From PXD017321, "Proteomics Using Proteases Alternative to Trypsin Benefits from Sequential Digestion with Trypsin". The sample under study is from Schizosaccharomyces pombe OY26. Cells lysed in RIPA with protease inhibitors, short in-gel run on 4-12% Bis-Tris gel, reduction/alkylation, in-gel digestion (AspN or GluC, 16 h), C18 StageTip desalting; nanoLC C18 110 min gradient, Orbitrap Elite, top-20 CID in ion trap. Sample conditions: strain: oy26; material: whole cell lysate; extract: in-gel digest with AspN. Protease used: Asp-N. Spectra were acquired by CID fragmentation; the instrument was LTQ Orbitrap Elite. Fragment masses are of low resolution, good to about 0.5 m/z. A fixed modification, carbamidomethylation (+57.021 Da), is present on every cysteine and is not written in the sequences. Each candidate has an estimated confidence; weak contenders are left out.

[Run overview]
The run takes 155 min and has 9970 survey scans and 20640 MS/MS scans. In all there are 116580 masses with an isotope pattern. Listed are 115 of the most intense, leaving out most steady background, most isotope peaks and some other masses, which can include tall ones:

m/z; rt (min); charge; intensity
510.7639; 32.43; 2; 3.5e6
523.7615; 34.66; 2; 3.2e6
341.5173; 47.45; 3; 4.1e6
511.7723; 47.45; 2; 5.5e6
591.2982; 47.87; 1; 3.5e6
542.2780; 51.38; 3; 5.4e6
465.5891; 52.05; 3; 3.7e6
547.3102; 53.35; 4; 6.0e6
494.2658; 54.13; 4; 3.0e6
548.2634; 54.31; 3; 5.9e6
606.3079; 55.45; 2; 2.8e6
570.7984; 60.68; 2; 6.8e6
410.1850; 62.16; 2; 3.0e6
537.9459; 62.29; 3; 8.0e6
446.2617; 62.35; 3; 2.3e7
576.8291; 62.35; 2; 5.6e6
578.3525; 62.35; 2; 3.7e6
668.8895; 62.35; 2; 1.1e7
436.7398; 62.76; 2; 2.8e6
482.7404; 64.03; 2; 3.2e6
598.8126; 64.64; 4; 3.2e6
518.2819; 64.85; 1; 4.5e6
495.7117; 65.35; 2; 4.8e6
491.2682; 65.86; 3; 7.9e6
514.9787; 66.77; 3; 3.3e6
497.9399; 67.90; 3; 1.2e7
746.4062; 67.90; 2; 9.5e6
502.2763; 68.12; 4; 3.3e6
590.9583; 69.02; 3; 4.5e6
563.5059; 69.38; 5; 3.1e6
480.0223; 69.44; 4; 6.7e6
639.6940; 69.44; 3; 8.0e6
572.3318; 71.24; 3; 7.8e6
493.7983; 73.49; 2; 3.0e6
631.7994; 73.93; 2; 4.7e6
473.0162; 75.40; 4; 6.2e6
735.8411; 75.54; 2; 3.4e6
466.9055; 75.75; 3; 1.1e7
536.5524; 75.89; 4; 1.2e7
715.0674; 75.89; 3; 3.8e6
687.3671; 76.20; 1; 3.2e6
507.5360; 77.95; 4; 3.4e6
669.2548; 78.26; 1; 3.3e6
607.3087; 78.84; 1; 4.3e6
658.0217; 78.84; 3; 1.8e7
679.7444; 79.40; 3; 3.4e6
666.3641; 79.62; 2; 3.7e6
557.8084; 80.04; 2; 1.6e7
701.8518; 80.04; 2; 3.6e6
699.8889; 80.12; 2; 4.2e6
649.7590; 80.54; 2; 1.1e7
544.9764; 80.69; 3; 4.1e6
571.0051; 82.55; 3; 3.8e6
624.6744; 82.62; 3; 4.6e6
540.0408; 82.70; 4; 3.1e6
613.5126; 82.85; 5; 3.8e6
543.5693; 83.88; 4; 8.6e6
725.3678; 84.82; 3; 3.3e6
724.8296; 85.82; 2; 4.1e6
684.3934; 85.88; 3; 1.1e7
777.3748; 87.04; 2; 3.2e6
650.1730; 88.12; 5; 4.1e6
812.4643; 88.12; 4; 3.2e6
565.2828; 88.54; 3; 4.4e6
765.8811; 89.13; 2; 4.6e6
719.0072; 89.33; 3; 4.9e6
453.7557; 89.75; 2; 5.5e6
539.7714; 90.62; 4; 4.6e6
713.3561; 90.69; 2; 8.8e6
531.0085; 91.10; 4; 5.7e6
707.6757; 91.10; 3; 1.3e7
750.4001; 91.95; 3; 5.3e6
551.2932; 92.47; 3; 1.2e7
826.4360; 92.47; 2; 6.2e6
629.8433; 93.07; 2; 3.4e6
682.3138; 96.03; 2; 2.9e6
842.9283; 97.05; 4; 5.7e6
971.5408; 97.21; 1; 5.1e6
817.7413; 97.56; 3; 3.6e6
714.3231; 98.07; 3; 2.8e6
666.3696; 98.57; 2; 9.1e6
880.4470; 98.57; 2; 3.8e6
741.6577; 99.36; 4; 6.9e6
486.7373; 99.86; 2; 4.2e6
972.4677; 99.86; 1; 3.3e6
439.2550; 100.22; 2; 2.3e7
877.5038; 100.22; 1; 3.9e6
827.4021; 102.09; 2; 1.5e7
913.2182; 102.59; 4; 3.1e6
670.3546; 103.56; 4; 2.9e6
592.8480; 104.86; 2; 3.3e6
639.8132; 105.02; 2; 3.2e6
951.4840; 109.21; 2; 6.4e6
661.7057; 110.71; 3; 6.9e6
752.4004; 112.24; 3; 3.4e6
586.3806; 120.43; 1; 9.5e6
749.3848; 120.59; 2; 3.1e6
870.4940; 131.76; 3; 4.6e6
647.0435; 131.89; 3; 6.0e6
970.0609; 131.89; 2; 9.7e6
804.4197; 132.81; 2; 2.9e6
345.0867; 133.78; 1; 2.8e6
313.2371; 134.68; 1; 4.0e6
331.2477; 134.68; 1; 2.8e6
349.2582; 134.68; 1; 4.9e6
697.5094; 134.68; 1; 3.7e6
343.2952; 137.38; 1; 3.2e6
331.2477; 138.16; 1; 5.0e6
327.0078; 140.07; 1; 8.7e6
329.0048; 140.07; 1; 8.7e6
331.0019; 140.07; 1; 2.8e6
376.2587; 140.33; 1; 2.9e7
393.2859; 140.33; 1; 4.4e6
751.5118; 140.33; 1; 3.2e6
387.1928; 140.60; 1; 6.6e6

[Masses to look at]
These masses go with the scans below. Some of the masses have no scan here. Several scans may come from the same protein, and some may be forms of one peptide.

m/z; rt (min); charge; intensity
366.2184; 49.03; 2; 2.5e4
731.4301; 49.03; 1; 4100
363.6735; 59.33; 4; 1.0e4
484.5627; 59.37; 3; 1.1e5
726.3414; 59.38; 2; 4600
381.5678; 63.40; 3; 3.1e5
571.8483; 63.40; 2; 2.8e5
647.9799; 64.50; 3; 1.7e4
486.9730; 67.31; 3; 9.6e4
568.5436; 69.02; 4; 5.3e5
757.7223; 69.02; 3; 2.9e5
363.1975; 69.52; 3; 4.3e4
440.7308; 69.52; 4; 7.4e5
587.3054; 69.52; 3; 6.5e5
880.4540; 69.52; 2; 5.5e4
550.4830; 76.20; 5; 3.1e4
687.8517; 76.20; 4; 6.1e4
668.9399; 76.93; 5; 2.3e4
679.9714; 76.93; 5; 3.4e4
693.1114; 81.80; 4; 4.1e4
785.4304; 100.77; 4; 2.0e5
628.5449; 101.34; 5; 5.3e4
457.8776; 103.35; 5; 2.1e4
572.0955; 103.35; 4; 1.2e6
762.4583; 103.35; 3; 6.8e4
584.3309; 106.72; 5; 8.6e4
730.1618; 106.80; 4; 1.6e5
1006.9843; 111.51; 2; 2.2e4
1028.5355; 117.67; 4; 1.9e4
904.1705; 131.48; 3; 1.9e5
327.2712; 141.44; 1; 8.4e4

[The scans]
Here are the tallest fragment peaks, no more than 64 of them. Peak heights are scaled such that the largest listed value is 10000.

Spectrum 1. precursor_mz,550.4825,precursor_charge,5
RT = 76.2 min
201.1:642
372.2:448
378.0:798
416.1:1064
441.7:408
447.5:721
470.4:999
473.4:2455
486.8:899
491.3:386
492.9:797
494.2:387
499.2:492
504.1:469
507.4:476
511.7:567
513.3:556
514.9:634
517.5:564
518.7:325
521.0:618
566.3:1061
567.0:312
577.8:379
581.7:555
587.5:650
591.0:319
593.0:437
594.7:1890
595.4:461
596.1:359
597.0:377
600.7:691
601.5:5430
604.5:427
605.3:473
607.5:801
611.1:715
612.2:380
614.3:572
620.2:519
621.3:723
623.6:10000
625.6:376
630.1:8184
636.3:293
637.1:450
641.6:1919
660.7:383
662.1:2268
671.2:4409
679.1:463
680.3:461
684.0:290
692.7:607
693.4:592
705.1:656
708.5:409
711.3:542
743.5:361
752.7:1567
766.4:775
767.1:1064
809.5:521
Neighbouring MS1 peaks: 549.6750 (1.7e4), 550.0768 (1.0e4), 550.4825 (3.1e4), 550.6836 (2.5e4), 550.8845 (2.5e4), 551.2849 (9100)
Rank 1: DAGLTGRKIIVDTYGGWGAHGGGAFSGK (0.90)
Interpreted peaks:
- 566.3: y6
- 473.4: y11^2+
- 594.7: y13^2+
- 623.6: y14^2+
- 416.1: y14^3+
- 470.4: y15^3+
- 752.7: b14^2+
- 671.2: b7 or b13^2+

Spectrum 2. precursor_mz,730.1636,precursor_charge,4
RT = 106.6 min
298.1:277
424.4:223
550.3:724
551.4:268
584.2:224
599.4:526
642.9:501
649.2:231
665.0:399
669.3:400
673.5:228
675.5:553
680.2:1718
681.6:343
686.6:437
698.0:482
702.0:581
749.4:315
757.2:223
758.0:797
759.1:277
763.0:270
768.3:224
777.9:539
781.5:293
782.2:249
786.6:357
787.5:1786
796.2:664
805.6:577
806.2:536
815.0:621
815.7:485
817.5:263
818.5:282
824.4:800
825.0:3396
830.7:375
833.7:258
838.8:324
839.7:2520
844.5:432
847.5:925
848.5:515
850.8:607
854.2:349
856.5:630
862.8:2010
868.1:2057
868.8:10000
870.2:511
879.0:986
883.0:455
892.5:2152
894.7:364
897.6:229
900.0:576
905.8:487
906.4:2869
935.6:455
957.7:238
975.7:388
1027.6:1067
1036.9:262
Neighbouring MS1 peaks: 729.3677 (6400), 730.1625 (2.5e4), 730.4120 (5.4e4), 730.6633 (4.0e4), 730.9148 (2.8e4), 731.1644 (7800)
Rank 1: DSISTEDLRSEILEKIIKPTVPAHLL (0.90)
Interpreted peaks:
- 550.3: y5
- 847.5: y8
- 975.7: y9
- 551.4: y5 iso1
- 848.5: y8 iso1

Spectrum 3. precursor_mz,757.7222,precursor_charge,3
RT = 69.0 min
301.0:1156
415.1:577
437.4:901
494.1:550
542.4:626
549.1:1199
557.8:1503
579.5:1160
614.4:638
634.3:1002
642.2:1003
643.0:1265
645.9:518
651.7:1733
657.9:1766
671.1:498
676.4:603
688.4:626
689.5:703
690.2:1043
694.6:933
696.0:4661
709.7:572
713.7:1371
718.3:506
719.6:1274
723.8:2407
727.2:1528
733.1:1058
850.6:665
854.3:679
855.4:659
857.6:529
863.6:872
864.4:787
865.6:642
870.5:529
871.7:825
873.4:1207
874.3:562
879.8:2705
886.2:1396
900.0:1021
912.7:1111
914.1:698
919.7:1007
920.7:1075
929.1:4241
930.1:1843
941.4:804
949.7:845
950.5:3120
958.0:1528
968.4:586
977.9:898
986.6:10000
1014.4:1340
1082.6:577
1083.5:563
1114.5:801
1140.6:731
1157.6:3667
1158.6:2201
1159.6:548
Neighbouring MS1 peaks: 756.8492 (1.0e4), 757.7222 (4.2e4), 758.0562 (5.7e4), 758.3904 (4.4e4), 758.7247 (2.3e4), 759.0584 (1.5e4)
Rank 1: DEKTVYHIQPSGRFVVGGPQG (0.90)
Interpreted peaks:
- 301.0: y3
- 415.1: y5
- 1157.6: y12
- 579.5: y12^2+
- 950.5: y18^2+
- 1014.4: y19^2+
- 719.6: y20^3+
- 873.4: b7
- 437.4: b7^2+
- 986.6: b8
- 1114.5: b9
- 557.8: b9^2+
- 879.8: b15^2+
- 929.1: b16^2+
- 657.9: b18^3+
- 690.2: b19^3+
- 1140.6: y12-NH3
- 718.3: b6-H2O
- 968.4: b8-H2O
- 870.5: b15-H2O^2+
- 874.3: b7 iso1
- 1158.6: y12 iso1

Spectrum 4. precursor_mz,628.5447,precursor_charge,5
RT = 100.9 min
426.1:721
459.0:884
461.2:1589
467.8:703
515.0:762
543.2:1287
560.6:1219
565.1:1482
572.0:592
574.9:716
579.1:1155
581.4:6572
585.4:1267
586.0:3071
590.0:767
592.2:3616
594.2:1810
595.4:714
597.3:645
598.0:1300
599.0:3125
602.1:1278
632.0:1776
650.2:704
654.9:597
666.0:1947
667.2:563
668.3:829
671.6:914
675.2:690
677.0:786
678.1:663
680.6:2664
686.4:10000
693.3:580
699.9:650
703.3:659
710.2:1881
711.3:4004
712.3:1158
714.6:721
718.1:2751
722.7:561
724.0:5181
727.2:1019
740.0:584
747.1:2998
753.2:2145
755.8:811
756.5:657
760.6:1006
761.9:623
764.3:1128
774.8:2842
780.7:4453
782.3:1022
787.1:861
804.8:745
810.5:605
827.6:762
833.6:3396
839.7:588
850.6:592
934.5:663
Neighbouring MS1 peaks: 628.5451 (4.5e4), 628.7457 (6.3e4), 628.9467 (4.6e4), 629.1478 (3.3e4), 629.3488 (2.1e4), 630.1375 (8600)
Rank 1: DLRPGVLVKSLKLQTPFYLSTASYGHFT (0.90)
Interpreted peaks:
- 461.2: y4
- 711.3: y6
- 782.3: y7
- 850.6: b8
- 774.8: b14^2+
- 632.0: b17^3+
- 686.4: b18^3+
- 724.0: b19^3+
- 693.3: y6-H2O
- 712.3: y6 iso1

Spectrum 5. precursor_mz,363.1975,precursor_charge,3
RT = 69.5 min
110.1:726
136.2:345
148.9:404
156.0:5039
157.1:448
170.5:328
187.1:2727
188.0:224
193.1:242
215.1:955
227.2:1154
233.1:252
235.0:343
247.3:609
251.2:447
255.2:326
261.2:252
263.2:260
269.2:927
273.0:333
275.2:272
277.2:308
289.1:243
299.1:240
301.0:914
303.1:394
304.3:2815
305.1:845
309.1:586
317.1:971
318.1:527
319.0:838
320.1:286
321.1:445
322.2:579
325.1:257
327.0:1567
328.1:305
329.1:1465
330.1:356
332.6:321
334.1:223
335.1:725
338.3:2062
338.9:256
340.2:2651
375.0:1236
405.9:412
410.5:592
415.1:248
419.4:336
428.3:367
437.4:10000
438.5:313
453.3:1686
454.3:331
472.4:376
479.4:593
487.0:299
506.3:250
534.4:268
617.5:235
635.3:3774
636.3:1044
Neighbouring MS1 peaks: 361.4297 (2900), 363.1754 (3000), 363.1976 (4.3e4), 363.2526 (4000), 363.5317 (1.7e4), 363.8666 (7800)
Rank 1: DVKEYLAIH (0.99)
Interpreted peaks:
- 156.0: y1
- 269.2: y2
- 340.2: y3
- 453.3: y4
- 227.2: y4^2+
- 437.4: y7^2+
- 215.1: b2
- 635.3: b5
- 375.0: b6^2+
- 322.2: y3-H2O
- 187.1: a2
- 110.1: Imm-H
- 136.2: Imm-Y
- 636.3: b5 iso1

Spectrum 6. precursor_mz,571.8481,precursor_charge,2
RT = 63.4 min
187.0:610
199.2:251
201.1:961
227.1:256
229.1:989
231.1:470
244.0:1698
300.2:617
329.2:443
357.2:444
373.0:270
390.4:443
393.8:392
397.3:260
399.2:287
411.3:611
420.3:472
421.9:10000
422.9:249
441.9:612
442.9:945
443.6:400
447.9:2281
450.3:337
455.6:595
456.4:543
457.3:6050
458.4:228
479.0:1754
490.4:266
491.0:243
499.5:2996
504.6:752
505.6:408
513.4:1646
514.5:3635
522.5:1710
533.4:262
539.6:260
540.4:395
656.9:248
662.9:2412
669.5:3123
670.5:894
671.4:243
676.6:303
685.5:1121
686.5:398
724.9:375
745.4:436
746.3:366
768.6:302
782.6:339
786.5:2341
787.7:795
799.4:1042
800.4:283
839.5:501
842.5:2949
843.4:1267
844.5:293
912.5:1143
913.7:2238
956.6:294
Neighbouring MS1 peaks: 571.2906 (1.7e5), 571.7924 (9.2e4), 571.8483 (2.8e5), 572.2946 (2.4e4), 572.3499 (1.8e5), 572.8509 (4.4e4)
Rank 1: DAGLTGRKIIV (0.99)
Interpreted peaks:
- 231.1: y2
- 685.5: y6
- 786.5: y7
- 393.8: y7^2+
- 450.3: y8^2+
- 956.6: y9
- 479.0: y9^2+
- 514.5: y10^2+
- 187.0: b2
- 244.0: b3
- 357.2: b4
- 799.4: b8
- 912.5: b9
- 513.4: b10^2+
- 768.6: y7-H2O
- 329.2: a4
- 686.5: y6 iso1
- 787.7: y7 iso1
- 800.4: b8 iso1

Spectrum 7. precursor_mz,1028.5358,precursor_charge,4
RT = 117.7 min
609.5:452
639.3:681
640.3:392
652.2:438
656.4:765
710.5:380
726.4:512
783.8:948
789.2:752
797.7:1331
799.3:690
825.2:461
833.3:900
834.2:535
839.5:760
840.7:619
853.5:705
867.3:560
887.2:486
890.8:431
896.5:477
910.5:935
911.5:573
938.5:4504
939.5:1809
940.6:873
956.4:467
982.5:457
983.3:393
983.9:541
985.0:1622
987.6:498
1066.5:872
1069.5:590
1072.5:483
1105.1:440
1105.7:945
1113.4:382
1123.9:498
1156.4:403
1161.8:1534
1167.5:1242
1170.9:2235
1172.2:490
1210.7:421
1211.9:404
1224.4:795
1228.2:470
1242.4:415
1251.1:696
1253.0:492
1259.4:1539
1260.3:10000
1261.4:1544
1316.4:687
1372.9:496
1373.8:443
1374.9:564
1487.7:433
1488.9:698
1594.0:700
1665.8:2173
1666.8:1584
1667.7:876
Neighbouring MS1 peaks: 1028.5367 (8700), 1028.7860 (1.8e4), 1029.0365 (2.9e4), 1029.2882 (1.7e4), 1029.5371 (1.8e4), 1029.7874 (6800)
Rank 1: DIELVRLVKNSVNIPVIASSGAGIPQHFEEVFKETDC (0.99)
Interpreted peaks:
- 652.2: y5
- 799.3: y6
- 1156.4: y9
- 1665.8: y13
- 833.3: y13^2+
- 1069.5: y19^2+
- 1161.8: y21^2+
- 1259.4: y23^2+
- 1316.4: y24^2+
- 726.4: b6
- 839.5: b7
- 938.5: b8
- 1594.0: b14
- 797.7: b14^2+
- 987.6: b18^2+
- 1167.5: b23^2+
- 910.5: a8 or y25-NH3^3+
- 939.5: b8 iso1
- 1666.8: y13 iso1

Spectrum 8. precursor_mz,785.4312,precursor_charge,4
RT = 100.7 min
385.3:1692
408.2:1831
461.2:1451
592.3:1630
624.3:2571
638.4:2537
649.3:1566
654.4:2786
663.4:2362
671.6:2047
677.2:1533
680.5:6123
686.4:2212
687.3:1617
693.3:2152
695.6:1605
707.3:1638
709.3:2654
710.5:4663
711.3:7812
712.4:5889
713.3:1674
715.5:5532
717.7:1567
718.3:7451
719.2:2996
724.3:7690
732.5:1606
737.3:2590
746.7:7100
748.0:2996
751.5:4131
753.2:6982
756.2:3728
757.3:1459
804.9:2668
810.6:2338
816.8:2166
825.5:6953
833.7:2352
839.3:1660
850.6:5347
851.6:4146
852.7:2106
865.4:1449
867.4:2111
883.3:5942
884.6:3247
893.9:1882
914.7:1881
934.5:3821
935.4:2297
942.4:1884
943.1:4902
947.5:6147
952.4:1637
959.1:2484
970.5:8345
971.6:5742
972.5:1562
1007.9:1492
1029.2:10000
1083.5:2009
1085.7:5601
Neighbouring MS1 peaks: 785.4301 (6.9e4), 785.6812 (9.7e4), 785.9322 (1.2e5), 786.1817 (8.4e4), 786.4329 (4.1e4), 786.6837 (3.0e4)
Same neutral mass as scan 4, in a different charge state and at about the same time. The peaks in common include scan 4's b8, y4 and y6.
Rank 1: DLRPGVLVKSLKLQTPFYLSTASYGHFT (0.99)
Interpreted peaks:
- 461.2: y4
- 624.3: y5
- 711.3: y6
- 883.3: y8
- 970.5: y9
- 1083.5: y10
- 385.3: b3
- 638.4: b6
- 751.5: b7
- 850.6: b8
- 710.5: b13^2+
- 825.5: b15^2+
- 947.5: b17^2+
- 753.2: b20^3+
- 693.3: y6-H2O
- 865.4: y8-H2O
- 971.6: y9 iso1

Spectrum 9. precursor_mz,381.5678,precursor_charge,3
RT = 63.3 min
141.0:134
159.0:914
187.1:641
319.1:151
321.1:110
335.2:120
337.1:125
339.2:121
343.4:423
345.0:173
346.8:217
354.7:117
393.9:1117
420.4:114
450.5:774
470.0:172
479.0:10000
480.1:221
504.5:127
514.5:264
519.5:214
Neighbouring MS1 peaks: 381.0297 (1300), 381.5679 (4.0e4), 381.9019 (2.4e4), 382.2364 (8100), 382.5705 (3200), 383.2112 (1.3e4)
The same neutral mass as scan 6, in a different charge state and at about the same time. Shared peaks include scan 6's b2, y7^2+, y8^2+, y9^2+ and y10^2+.
Rank 1: DAGLTGRKIIV (0.99)
Interpreted peaks:
- 393.9: y7^2+
- 450.5: y8^2+
- 479.0: y9^2+
- 514.5: y10^2+
- 187.1: b2
- 159.0: a2

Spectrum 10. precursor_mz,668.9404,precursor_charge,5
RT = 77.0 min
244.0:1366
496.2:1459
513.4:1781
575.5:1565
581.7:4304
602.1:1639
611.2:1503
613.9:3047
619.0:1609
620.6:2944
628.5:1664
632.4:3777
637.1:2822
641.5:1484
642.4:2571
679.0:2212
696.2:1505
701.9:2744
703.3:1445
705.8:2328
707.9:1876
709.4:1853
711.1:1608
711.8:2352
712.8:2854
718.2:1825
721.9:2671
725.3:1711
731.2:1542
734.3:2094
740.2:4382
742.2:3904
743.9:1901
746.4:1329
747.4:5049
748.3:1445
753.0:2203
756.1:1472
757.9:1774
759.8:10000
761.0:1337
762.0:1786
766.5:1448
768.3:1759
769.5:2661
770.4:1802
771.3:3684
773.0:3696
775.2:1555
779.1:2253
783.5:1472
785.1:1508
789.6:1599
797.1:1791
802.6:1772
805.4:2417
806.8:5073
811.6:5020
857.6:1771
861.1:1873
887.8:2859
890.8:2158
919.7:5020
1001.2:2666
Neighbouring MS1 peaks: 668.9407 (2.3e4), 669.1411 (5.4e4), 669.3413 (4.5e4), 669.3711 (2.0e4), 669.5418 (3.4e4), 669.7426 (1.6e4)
Rank 1: DAGLTGRKIIVDTYGGWGAHGGGAFSGKDYSKV (0.90)
Interpreted peaks:
- 496.2: y4
- 611.2: y5
- 637.1: y13^2+
- 769.5: y16^2+
- 919.7: y19^2+
- 1001.2: y20^2+
- 773.0: y23^3+
- 244.0: b3
- 620.6: b12^2+
- 747.4: b23^3+
- 771.3: b24^3+
- 513.4: b10^2+ or y16^3+
- 890.8: y18^2+ or y26^3+

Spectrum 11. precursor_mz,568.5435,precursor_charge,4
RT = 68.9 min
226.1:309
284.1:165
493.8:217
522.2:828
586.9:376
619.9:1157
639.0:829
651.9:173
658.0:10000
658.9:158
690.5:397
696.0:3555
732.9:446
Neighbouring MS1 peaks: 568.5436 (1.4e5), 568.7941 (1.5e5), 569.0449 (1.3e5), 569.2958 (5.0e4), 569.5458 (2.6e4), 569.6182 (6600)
Rank 1: DEKTVYHIQPSGRFVVGGPQG (0.90)
Interpreted peaks:
- 493.8: b8^2+
- 586.9: b15^3+
- 619.9: b16^3+
- 639.0: b17^3+
- 658.0: b18^3+
- 732.9: b20^3+
- 522.2: y11-NH3^2+ or y11-H2O^2+

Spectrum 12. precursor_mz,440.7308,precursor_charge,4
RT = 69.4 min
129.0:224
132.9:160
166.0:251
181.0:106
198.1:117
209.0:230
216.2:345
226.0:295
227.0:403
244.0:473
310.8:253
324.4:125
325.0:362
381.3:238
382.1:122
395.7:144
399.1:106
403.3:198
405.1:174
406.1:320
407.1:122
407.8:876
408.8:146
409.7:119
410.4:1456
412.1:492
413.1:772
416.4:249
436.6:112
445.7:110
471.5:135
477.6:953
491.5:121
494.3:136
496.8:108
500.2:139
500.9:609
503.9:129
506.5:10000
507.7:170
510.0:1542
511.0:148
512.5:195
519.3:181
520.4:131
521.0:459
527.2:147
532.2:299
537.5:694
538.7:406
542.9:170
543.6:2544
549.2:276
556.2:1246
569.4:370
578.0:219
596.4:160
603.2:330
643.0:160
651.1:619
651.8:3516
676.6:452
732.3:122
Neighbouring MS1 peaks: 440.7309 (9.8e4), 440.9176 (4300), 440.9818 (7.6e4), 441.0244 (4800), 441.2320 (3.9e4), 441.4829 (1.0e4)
Rank 1: DQSKPWEQPKELKF (0.99)
Interpreted peaks:
- 166.0: y1
- 381.3: y6^2+
- 510.0: y8^2+
- 651.8: y10^2+
- 477.6: y11^3+
- 506.5: y12^3+
- 244.0: b2
- 556.2: b5
- 226.0: b2-H2O
- 227.0: b2-NH3
- 216.2: a2

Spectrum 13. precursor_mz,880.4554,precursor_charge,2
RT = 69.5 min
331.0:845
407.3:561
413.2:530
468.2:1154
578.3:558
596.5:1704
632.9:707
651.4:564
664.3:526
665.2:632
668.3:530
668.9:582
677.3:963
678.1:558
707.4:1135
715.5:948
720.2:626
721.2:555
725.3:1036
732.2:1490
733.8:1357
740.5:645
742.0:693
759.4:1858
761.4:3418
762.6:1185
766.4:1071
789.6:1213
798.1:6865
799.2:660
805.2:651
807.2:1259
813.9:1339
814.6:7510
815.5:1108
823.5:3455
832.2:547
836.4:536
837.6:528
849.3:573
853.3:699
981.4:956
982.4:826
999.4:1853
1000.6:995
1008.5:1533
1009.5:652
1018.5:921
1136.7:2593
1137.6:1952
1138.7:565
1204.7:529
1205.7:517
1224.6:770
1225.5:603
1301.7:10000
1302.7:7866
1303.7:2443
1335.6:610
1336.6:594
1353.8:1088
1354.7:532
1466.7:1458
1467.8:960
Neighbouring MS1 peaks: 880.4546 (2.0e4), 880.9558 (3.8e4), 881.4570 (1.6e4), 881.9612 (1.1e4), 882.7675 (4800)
Rank 1: DQSKPWEQPKELKF (0.99)
Interpreted peaks:
- 407.3: y3
- 664.3: y5
- 761.4: y6
- 1018.5: y8
- 1204.7: y9
- 1301.7: y10
- 651.4: y10^2+
- 715.5: y11^2+
- 331.0: b3
- 999.4: b8
- 1224.6: b10
- 1466.7: b12
- 733.8: b12^2+
- 798.1: b13^2+
- 725.3: b6-NH3
- 853.3: b7-H2O
- 981.4: b8-H2O
- 1335.6: b11-H2O
- 762.6: y6 iso1
- 1225.5: b10 iso1
- 1302.7: y10 iso1
- 1467.8: b12 iso1

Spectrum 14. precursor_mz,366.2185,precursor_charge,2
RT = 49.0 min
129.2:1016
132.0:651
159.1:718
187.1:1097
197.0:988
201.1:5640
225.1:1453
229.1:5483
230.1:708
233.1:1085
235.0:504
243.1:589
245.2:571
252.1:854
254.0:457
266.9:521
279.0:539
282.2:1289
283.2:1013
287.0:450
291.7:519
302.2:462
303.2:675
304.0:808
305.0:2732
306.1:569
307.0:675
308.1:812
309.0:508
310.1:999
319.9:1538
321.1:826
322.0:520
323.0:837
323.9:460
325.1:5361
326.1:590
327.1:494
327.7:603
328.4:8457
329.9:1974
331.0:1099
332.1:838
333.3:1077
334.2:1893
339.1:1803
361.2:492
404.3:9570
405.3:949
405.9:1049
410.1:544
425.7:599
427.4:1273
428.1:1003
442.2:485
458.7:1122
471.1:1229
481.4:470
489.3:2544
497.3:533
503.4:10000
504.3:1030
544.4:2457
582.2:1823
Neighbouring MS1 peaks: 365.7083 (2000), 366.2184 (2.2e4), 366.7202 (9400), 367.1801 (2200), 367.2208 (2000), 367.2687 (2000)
Rank 1: DLVVTKG (0.99)
Interpreted peaks:
- 305.0: y3
- 404.3: y4
- 503.4: y5
- 229.1: b2
- 328.4: b3
- 427.4: b4
- 310.1: b3-H2O
- 201.1: a2
- 405.3: y4 iso1
- 504.3: y5 iso1

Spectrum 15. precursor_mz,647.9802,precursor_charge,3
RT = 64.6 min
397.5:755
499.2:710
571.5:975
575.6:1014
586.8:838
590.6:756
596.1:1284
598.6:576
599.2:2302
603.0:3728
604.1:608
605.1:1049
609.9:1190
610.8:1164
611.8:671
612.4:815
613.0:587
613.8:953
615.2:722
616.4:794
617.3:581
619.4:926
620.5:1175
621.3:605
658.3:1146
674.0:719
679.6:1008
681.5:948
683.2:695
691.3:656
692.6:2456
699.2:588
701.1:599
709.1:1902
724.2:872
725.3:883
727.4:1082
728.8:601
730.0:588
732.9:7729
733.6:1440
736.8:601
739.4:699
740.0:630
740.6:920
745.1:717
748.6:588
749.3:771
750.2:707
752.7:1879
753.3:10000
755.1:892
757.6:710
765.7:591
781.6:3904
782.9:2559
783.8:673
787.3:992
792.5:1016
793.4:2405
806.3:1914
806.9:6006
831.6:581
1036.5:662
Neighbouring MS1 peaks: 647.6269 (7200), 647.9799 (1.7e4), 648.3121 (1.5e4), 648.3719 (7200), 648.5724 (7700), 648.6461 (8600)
Rank 1: DDKTVPHIGWNSCAVRS (0.90)
Interpreted peaks:
- 679.6: y6
- 1036.5: y9
- 692.6: y12^2+
- 792.5: y14^2+
- 571.5: y15^3+
- 609.9: y16^3+
- 732.9: y13-H2O^2+
- 575.6: y10^2+ or b10^2+
- 793.4: y7 or b7

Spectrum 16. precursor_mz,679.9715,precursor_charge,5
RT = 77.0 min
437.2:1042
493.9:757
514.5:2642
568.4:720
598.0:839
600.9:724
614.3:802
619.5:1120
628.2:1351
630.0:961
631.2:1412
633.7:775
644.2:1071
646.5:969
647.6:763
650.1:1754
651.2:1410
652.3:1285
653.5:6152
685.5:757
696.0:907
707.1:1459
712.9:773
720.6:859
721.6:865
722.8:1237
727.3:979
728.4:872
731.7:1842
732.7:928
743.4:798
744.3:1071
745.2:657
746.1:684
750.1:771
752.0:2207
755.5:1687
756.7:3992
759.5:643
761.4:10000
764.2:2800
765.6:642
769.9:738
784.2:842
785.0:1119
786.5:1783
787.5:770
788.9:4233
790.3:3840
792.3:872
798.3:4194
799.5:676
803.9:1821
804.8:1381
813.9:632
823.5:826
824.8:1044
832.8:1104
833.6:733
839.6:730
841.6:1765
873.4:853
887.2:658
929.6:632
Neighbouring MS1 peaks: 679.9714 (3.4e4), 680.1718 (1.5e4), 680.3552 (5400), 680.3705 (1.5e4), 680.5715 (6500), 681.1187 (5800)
Rank 1: DEKTVYHIQPSGRFVVGGPQGDAGLTGRKIIV selected as M+1 (0.99)
Interpreted peaks:
- 685.5: y6
- 786.5: y7
- 769.9: y16^2+
- 761.4: y23^3+
- 873.4: b7
- 437.2: b7^2+
- 493.9: b8^2+
- 650.1: b11^2+
- 756.7: b13^2+
- 790.3: b22^3+
- 787.5: y7 iso1

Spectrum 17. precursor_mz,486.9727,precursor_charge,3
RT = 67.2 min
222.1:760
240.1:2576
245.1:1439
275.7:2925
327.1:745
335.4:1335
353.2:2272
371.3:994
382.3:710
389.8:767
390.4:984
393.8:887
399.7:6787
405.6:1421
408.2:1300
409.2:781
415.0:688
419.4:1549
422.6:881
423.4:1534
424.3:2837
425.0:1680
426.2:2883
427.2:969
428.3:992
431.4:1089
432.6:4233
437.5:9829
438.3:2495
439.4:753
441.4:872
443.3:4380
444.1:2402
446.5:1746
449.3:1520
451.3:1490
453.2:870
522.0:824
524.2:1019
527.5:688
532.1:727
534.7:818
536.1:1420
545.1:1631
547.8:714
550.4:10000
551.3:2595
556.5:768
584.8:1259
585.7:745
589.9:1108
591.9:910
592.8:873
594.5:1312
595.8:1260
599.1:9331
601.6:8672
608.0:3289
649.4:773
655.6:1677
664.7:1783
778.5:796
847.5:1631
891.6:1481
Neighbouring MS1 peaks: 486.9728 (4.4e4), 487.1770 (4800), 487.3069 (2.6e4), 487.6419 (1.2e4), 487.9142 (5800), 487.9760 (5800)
Rank 1: EKIIKPTVPAHLL (0.99)
Interpreted peaks:
- 245.1: y2
- 382.3: y3
- 453.2: y4
- 550.4: y5
- 649.4: y6
- 847.5: y8
- 424.3: y8^2+
- 545.1: y10^2+
- 601.6: y11^2+
- 371.3: b3
- 608.0: b11^2+
- 664.7: b12^2+
- 443.3: b12^3+
- 240.1: b2-H2O
- 353.2: b3-H2O
- 446.5: b8-H2O^2+
- 599.1: b11-H2O^2+
- 655.6: b12-H2O^2+
- 405.6: b7^2+ or b11^3+
- 551.3: y5 iso1

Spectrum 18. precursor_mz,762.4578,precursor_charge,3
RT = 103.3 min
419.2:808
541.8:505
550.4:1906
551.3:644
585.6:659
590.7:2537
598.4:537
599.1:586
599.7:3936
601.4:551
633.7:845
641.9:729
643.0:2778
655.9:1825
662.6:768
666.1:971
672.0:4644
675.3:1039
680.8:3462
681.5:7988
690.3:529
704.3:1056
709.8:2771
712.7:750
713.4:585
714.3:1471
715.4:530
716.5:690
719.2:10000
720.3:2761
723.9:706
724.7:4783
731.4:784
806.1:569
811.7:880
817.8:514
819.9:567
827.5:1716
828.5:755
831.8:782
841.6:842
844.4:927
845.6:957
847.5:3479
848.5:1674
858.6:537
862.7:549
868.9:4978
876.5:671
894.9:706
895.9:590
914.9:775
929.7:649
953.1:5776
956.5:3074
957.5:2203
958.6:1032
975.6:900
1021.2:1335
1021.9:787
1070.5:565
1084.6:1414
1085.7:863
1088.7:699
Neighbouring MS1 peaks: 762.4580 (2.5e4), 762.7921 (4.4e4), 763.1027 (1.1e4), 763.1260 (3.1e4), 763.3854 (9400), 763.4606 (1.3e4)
Against scan 2, the neutral mass is about 632.27 Da lighter. The peaks in common include that scan's y5, y8 and y9.
Rank 1: DLRSEILEKIIKPTVPAHLL (0.99)
Interpreted peaks:
- 550.4: y5
- 847.5: y8
- 975.6: y9
- 1088.7: y10
- 714.3: b6
- 827.5: b7
- 956.5: b8
- 1084.6: b9
- 599.7: b10^2+
- 655.9: b11^2+
- 868.9: b15^2+
- 1021.2: b18^2+
- 681.5: b18^3+
- 551.3: y5 iso1
- 715.4: b6 iso1
- 828.5: b7 iso1
- 848.5: y8 iso1
- 957.5: b8 iso1

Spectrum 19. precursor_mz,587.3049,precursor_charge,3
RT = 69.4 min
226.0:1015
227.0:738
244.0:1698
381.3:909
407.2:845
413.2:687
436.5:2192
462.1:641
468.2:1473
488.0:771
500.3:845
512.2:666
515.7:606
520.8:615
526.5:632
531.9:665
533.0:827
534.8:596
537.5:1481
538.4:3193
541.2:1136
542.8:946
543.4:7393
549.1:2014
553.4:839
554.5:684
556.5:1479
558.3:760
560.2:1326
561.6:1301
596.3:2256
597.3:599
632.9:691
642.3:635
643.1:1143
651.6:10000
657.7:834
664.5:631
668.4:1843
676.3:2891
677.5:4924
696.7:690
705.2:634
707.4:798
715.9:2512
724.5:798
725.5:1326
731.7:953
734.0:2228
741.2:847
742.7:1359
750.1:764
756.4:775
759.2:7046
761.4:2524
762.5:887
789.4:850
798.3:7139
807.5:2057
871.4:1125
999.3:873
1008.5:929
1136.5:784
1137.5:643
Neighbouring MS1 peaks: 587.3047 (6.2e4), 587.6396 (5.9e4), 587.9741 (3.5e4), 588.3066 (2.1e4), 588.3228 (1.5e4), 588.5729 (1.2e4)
Same neutral mass as scan 12, at another charge and at about the same time. Shared peaks include that scan's b2, b5, y6^2+ and y10^2+.
Rank 1: DQSKPWEQPKELKF (0.99)
Interpreted peaks:
- 407.2: y3
- 664.5: y5
- 761.4: y6
- 381.3: y6^2+
- 651.6: y10^2+
- 715.9: y11^2+
- 759.2: y12^2+
- 244.0: b2
- 556.5: b5
- 871.4: b7
- 999.3: b8
- 500.3: b8^2+
- 549.1: b9^2+
- 677.5: b11^2+
- 734.0: b12^2+
- 798.3: b13^2+
- 750.1: y12-H2O^2+
- 538.4: b5-H2O
- 724.5: b6-H2O
- 668.4: b11-H2O^2+
- 436.5: b7^2+ or y7-H2O^2+
- 762.5: y6 iso1

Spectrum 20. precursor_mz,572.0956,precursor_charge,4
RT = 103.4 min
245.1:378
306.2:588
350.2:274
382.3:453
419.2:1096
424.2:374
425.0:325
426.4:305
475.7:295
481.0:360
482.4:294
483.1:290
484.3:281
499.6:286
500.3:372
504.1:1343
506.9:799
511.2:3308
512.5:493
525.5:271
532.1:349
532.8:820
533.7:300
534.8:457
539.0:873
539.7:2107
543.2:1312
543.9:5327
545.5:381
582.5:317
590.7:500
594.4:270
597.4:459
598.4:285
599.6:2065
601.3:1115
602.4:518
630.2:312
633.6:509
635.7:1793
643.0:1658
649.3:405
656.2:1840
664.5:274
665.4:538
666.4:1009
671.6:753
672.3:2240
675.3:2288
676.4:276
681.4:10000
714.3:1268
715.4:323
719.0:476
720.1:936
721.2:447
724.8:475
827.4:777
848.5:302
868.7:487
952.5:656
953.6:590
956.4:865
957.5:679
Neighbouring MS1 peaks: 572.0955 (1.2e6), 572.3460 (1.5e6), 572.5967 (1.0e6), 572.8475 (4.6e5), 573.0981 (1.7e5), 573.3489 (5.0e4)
The same neutral mass as scan 18, at another charge and at about the same time. The peaks in common include scan 18's b6, b7, b8 and b18^3+.
Rank 1: DLRSEILEKIIKPTVPAHLL (0.99)
Interpreted peaks:
- 245.1: y2
- 382.3: y3
- 649.3: y6
- 665.4: y12^2+
- 714.3: b6
- 827.4: b7
- 956.4: b8
- 543.2: b9^2+
- 720.1: b12^2+
- 952.5: b17^2+
- 635.7: b17^3+
- 681.4: b18^3+
- 599.6: b10^2+ or y16-H2O^3+
- 601.3: b5 or y11^2+
- 715.4: b6 iso1

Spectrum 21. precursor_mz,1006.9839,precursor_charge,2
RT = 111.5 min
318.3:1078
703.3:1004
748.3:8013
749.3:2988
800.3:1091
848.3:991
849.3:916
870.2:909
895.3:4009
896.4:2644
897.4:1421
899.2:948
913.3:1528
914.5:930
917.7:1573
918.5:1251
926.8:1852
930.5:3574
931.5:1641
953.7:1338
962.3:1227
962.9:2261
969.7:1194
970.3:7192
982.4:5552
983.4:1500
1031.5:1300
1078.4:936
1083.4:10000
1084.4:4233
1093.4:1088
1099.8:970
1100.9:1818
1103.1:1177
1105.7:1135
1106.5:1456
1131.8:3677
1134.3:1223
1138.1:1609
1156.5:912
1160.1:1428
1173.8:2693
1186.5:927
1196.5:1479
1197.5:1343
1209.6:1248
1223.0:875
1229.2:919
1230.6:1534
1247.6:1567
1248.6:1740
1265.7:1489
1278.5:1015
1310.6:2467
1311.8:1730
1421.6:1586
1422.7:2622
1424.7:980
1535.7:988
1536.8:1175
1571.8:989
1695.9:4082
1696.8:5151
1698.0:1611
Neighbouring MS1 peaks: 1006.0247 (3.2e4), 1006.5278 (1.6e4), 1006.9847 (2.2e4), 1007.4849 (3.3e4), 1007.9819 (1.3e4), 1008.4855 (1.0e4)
Rank 1: DEVVFLNITSFRNCPMA (0.99)
Interpreted peaks:
- 748.3: y6
- 895.3: y7
- 982.4: y8
- 1083.4: y9
- 1196.5: y10
- 1310.6: y11
- 703.3: b6
- 930.5: b8
- 1031.5: b9
- 1265.7: b11
- 1421.6: b12
- 1535.7: b13
- 1695.9: b14
- 800.3: b7-NH3
- 1247.6: b11-H2O
- 1248.6: b11-NH3
- 749.3: y6 iso1
- 896.4: y7 iso1
- 931.5: b8 iso1
- 983.4: y8 iso1
- 1084.4: y9 iso1
- 1197.5: y10 iso1
- 1311.8: y11 iso1
- 1536.8: b13 iso1
- 1696.8: b14 iso1

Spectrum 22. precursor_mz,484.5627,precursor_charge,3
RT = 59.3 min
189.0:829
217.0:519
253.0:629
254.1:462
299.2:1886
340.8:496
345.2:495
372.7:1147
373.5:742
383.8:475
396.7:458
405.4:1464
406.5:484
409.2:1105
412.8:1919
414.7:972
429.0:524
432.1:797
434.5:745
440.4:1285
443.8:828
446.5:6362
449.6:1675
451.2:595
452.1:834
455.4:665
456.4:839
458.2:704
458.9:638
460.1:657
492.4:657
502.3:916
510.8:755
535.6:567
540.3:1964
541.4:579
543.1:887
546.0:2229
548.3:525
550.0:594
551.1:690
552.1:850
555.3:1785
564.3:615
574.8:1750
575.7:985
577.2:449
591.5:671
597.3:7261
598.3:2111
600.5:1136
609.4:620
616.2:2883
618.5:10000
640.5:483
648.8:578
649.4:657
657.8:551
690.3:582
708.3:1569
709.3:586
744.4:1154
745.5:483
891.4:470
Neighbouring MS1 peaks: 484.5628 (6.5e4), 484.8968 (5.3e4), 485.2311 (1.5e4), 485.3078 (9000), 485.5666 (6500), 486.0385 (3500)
Rank 1: DTSKEFFGMRPH (0.99)
Interpreted peaks:
- 409.2: y3
- 540.3: y4
- 597.3: y5
- 299.2: y5^2+
- 744.4: y6
- 372.7: y6^2+
- 891.4: y7
- 510.8: y8^2+
- 574.8: y9^2+
- 618.5: y10^2+
- 412.8: y10^3+
- 217.0: b2
- 432.1: b4
- 708.3: b6
- 600.5: b10^2+
- 648.8: b11^2+
- 690.3: b6-H2O
- 189.0: a2
- 446.5: y7^2+ or y11^3+
- 541.4: y4 iso1
- 598.3: y5 iso1
- 709.3: b6 iso1
- 745.5: y6 iso1

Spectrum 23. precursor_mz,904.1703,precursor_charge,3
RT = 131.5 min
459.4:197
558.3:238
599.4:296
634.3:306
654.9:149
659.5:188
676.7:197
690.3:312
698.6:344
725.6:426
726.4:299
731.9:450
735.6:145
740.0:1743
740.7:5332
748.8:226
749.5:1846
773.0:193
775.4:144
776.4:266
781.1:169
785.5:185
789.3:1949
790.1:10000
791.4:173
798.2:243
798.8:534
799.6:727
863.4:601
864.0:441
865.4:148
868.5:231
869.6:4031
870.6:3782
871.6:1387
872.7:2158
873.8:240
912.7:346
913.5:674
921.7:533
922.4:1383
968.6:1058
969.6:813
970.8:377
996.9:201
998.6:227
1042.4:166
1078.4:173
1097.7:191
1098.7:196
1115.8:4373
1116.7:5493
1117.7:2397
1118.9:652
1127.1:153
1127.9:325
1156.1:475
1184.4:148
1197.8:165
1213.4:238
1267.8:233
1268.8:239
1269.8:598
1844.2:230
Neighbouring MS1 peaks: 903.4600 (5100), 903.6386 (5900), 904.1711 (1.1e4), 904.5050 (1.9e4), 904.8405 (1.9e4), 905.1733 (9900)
Rank 1: DAPMLQVLEKAAQTVFVPLTVGGGIR (0.90)
Interpreted peaks:
- 869.6: y9
- 968.6: y10
- 1115.8: y11
- 922.4: y18^2+
- 868.5: b8
- 1267.8: b12
- 634.3: b12^2+
- 698.6: b13^2+
- 798.8: b15^2+
- 921.7: b17^2+
- 1268.8: b25^2+
- 740.0: b14-H2O^2+
- 789.3: b15-H2O^2+
- 912.7: b17-H2O^2+
- 969.6: y10 iso1

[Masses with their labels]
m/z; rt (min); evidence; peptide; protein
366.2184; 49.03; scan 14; DLVVTKG; his4
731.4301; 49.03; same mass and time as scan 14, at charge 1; DLVVTKG; his4
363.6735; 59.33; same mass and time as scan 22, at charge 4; DTSKEFFGMRPH; his4
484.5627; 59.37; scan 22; DTSKEFFGMRPH; his4
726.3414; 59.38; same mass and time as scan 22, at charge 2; DTSKEFFGMRPH; his4
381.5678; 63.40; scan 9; DAGLTGRKIIV; sam1
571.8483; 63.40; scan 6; DAGLTGRKIIV; sam1
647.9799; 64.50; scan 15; DDKTVPHIGWNSCAVRS; his4
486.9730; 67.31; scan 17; EKIIKPTVPAHLL; sam1
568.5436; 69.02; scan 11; DEKTVYHIQPSGRFVVGGPQG; sam1
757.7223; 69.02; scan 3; DEKTVYHIQPSGRFVVGGPQG; sam1
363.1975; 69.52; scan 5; DVKEYLAIH; his4
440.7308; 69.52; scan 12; DQSKPWEQPKELKF; sam1
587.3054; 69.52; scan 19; DQSKPWEQPKELKF; sam1
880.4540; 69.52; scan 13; DQSKPWEQPKELKF; sam1
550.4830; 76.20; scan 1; DAGLTGRKIIVDTYGGWGAHGGGAFSGK; sam1
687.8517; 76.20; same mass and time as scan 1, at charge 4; DAGLTGRKIIVDTYGGWGAHGGGAFSGK; sam1
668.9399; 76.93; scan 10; DAGLTGRKIIVDTYGGWGAHGGGAFSGKDYSKV; sam1
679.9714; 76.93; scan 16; DEKTVYHIQPSGRFVVGGPQGDAGLTGRKIIV selected as M+1; sam1
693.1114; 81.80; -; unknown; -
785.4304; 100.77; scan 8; DLRPGVLVKSLKLQTPFYLSTASYGHFT; sam1
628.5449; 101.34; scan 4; DLRPGVLVKSLKLQTPFYLSTASYGHFT; sam1
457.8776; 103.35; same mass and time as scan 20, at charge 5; DLRSEILEKIIKPTVPAHLL; sam1
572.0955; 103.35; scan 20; DLRSEILEKIIKPTVPAHLL; sam1
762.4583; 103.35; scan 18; DLRSEILEKIIKPTVPAHLL; sam1
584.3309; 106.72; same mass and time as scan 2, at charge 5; DSISTEDLRSEILEKIIKPTVPAHLL; sam1
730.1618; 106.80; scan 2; DSISTEDLRSEILEKIIKPTVPAHLL; sam1
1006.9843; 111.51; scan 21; DEVVFLNITSFRNCPMA; his4
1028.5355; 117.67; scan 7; DIELVRLVKNSVNIPVIASSGAGIPQHFEEVFKETDC; his4
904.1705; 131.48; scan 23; DAPMLQVLEKAAQTVFVPLTVGGGIR; his4
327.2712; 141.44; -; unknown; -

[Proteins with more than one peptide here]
- Scans 1, 2, 3, 4, 6, 8, 9, 10, 11, 12, 13, 16, 17, 18, 19 and 20: 10 peptides of S-adenosylmethionine synthase (sam1, O60198). These scans cover residues 198-277 and 341-382 of its 382 residues.
- Scans 5, 7, 14, 15, 21, 22 and 23: 7 peptides of Imidazole glycerol phosphate synthase hisHF (his4, O94303). These scans cover residues 112-140, 245-251, 284-326, 473-509 and 527-535 of its 541 residues.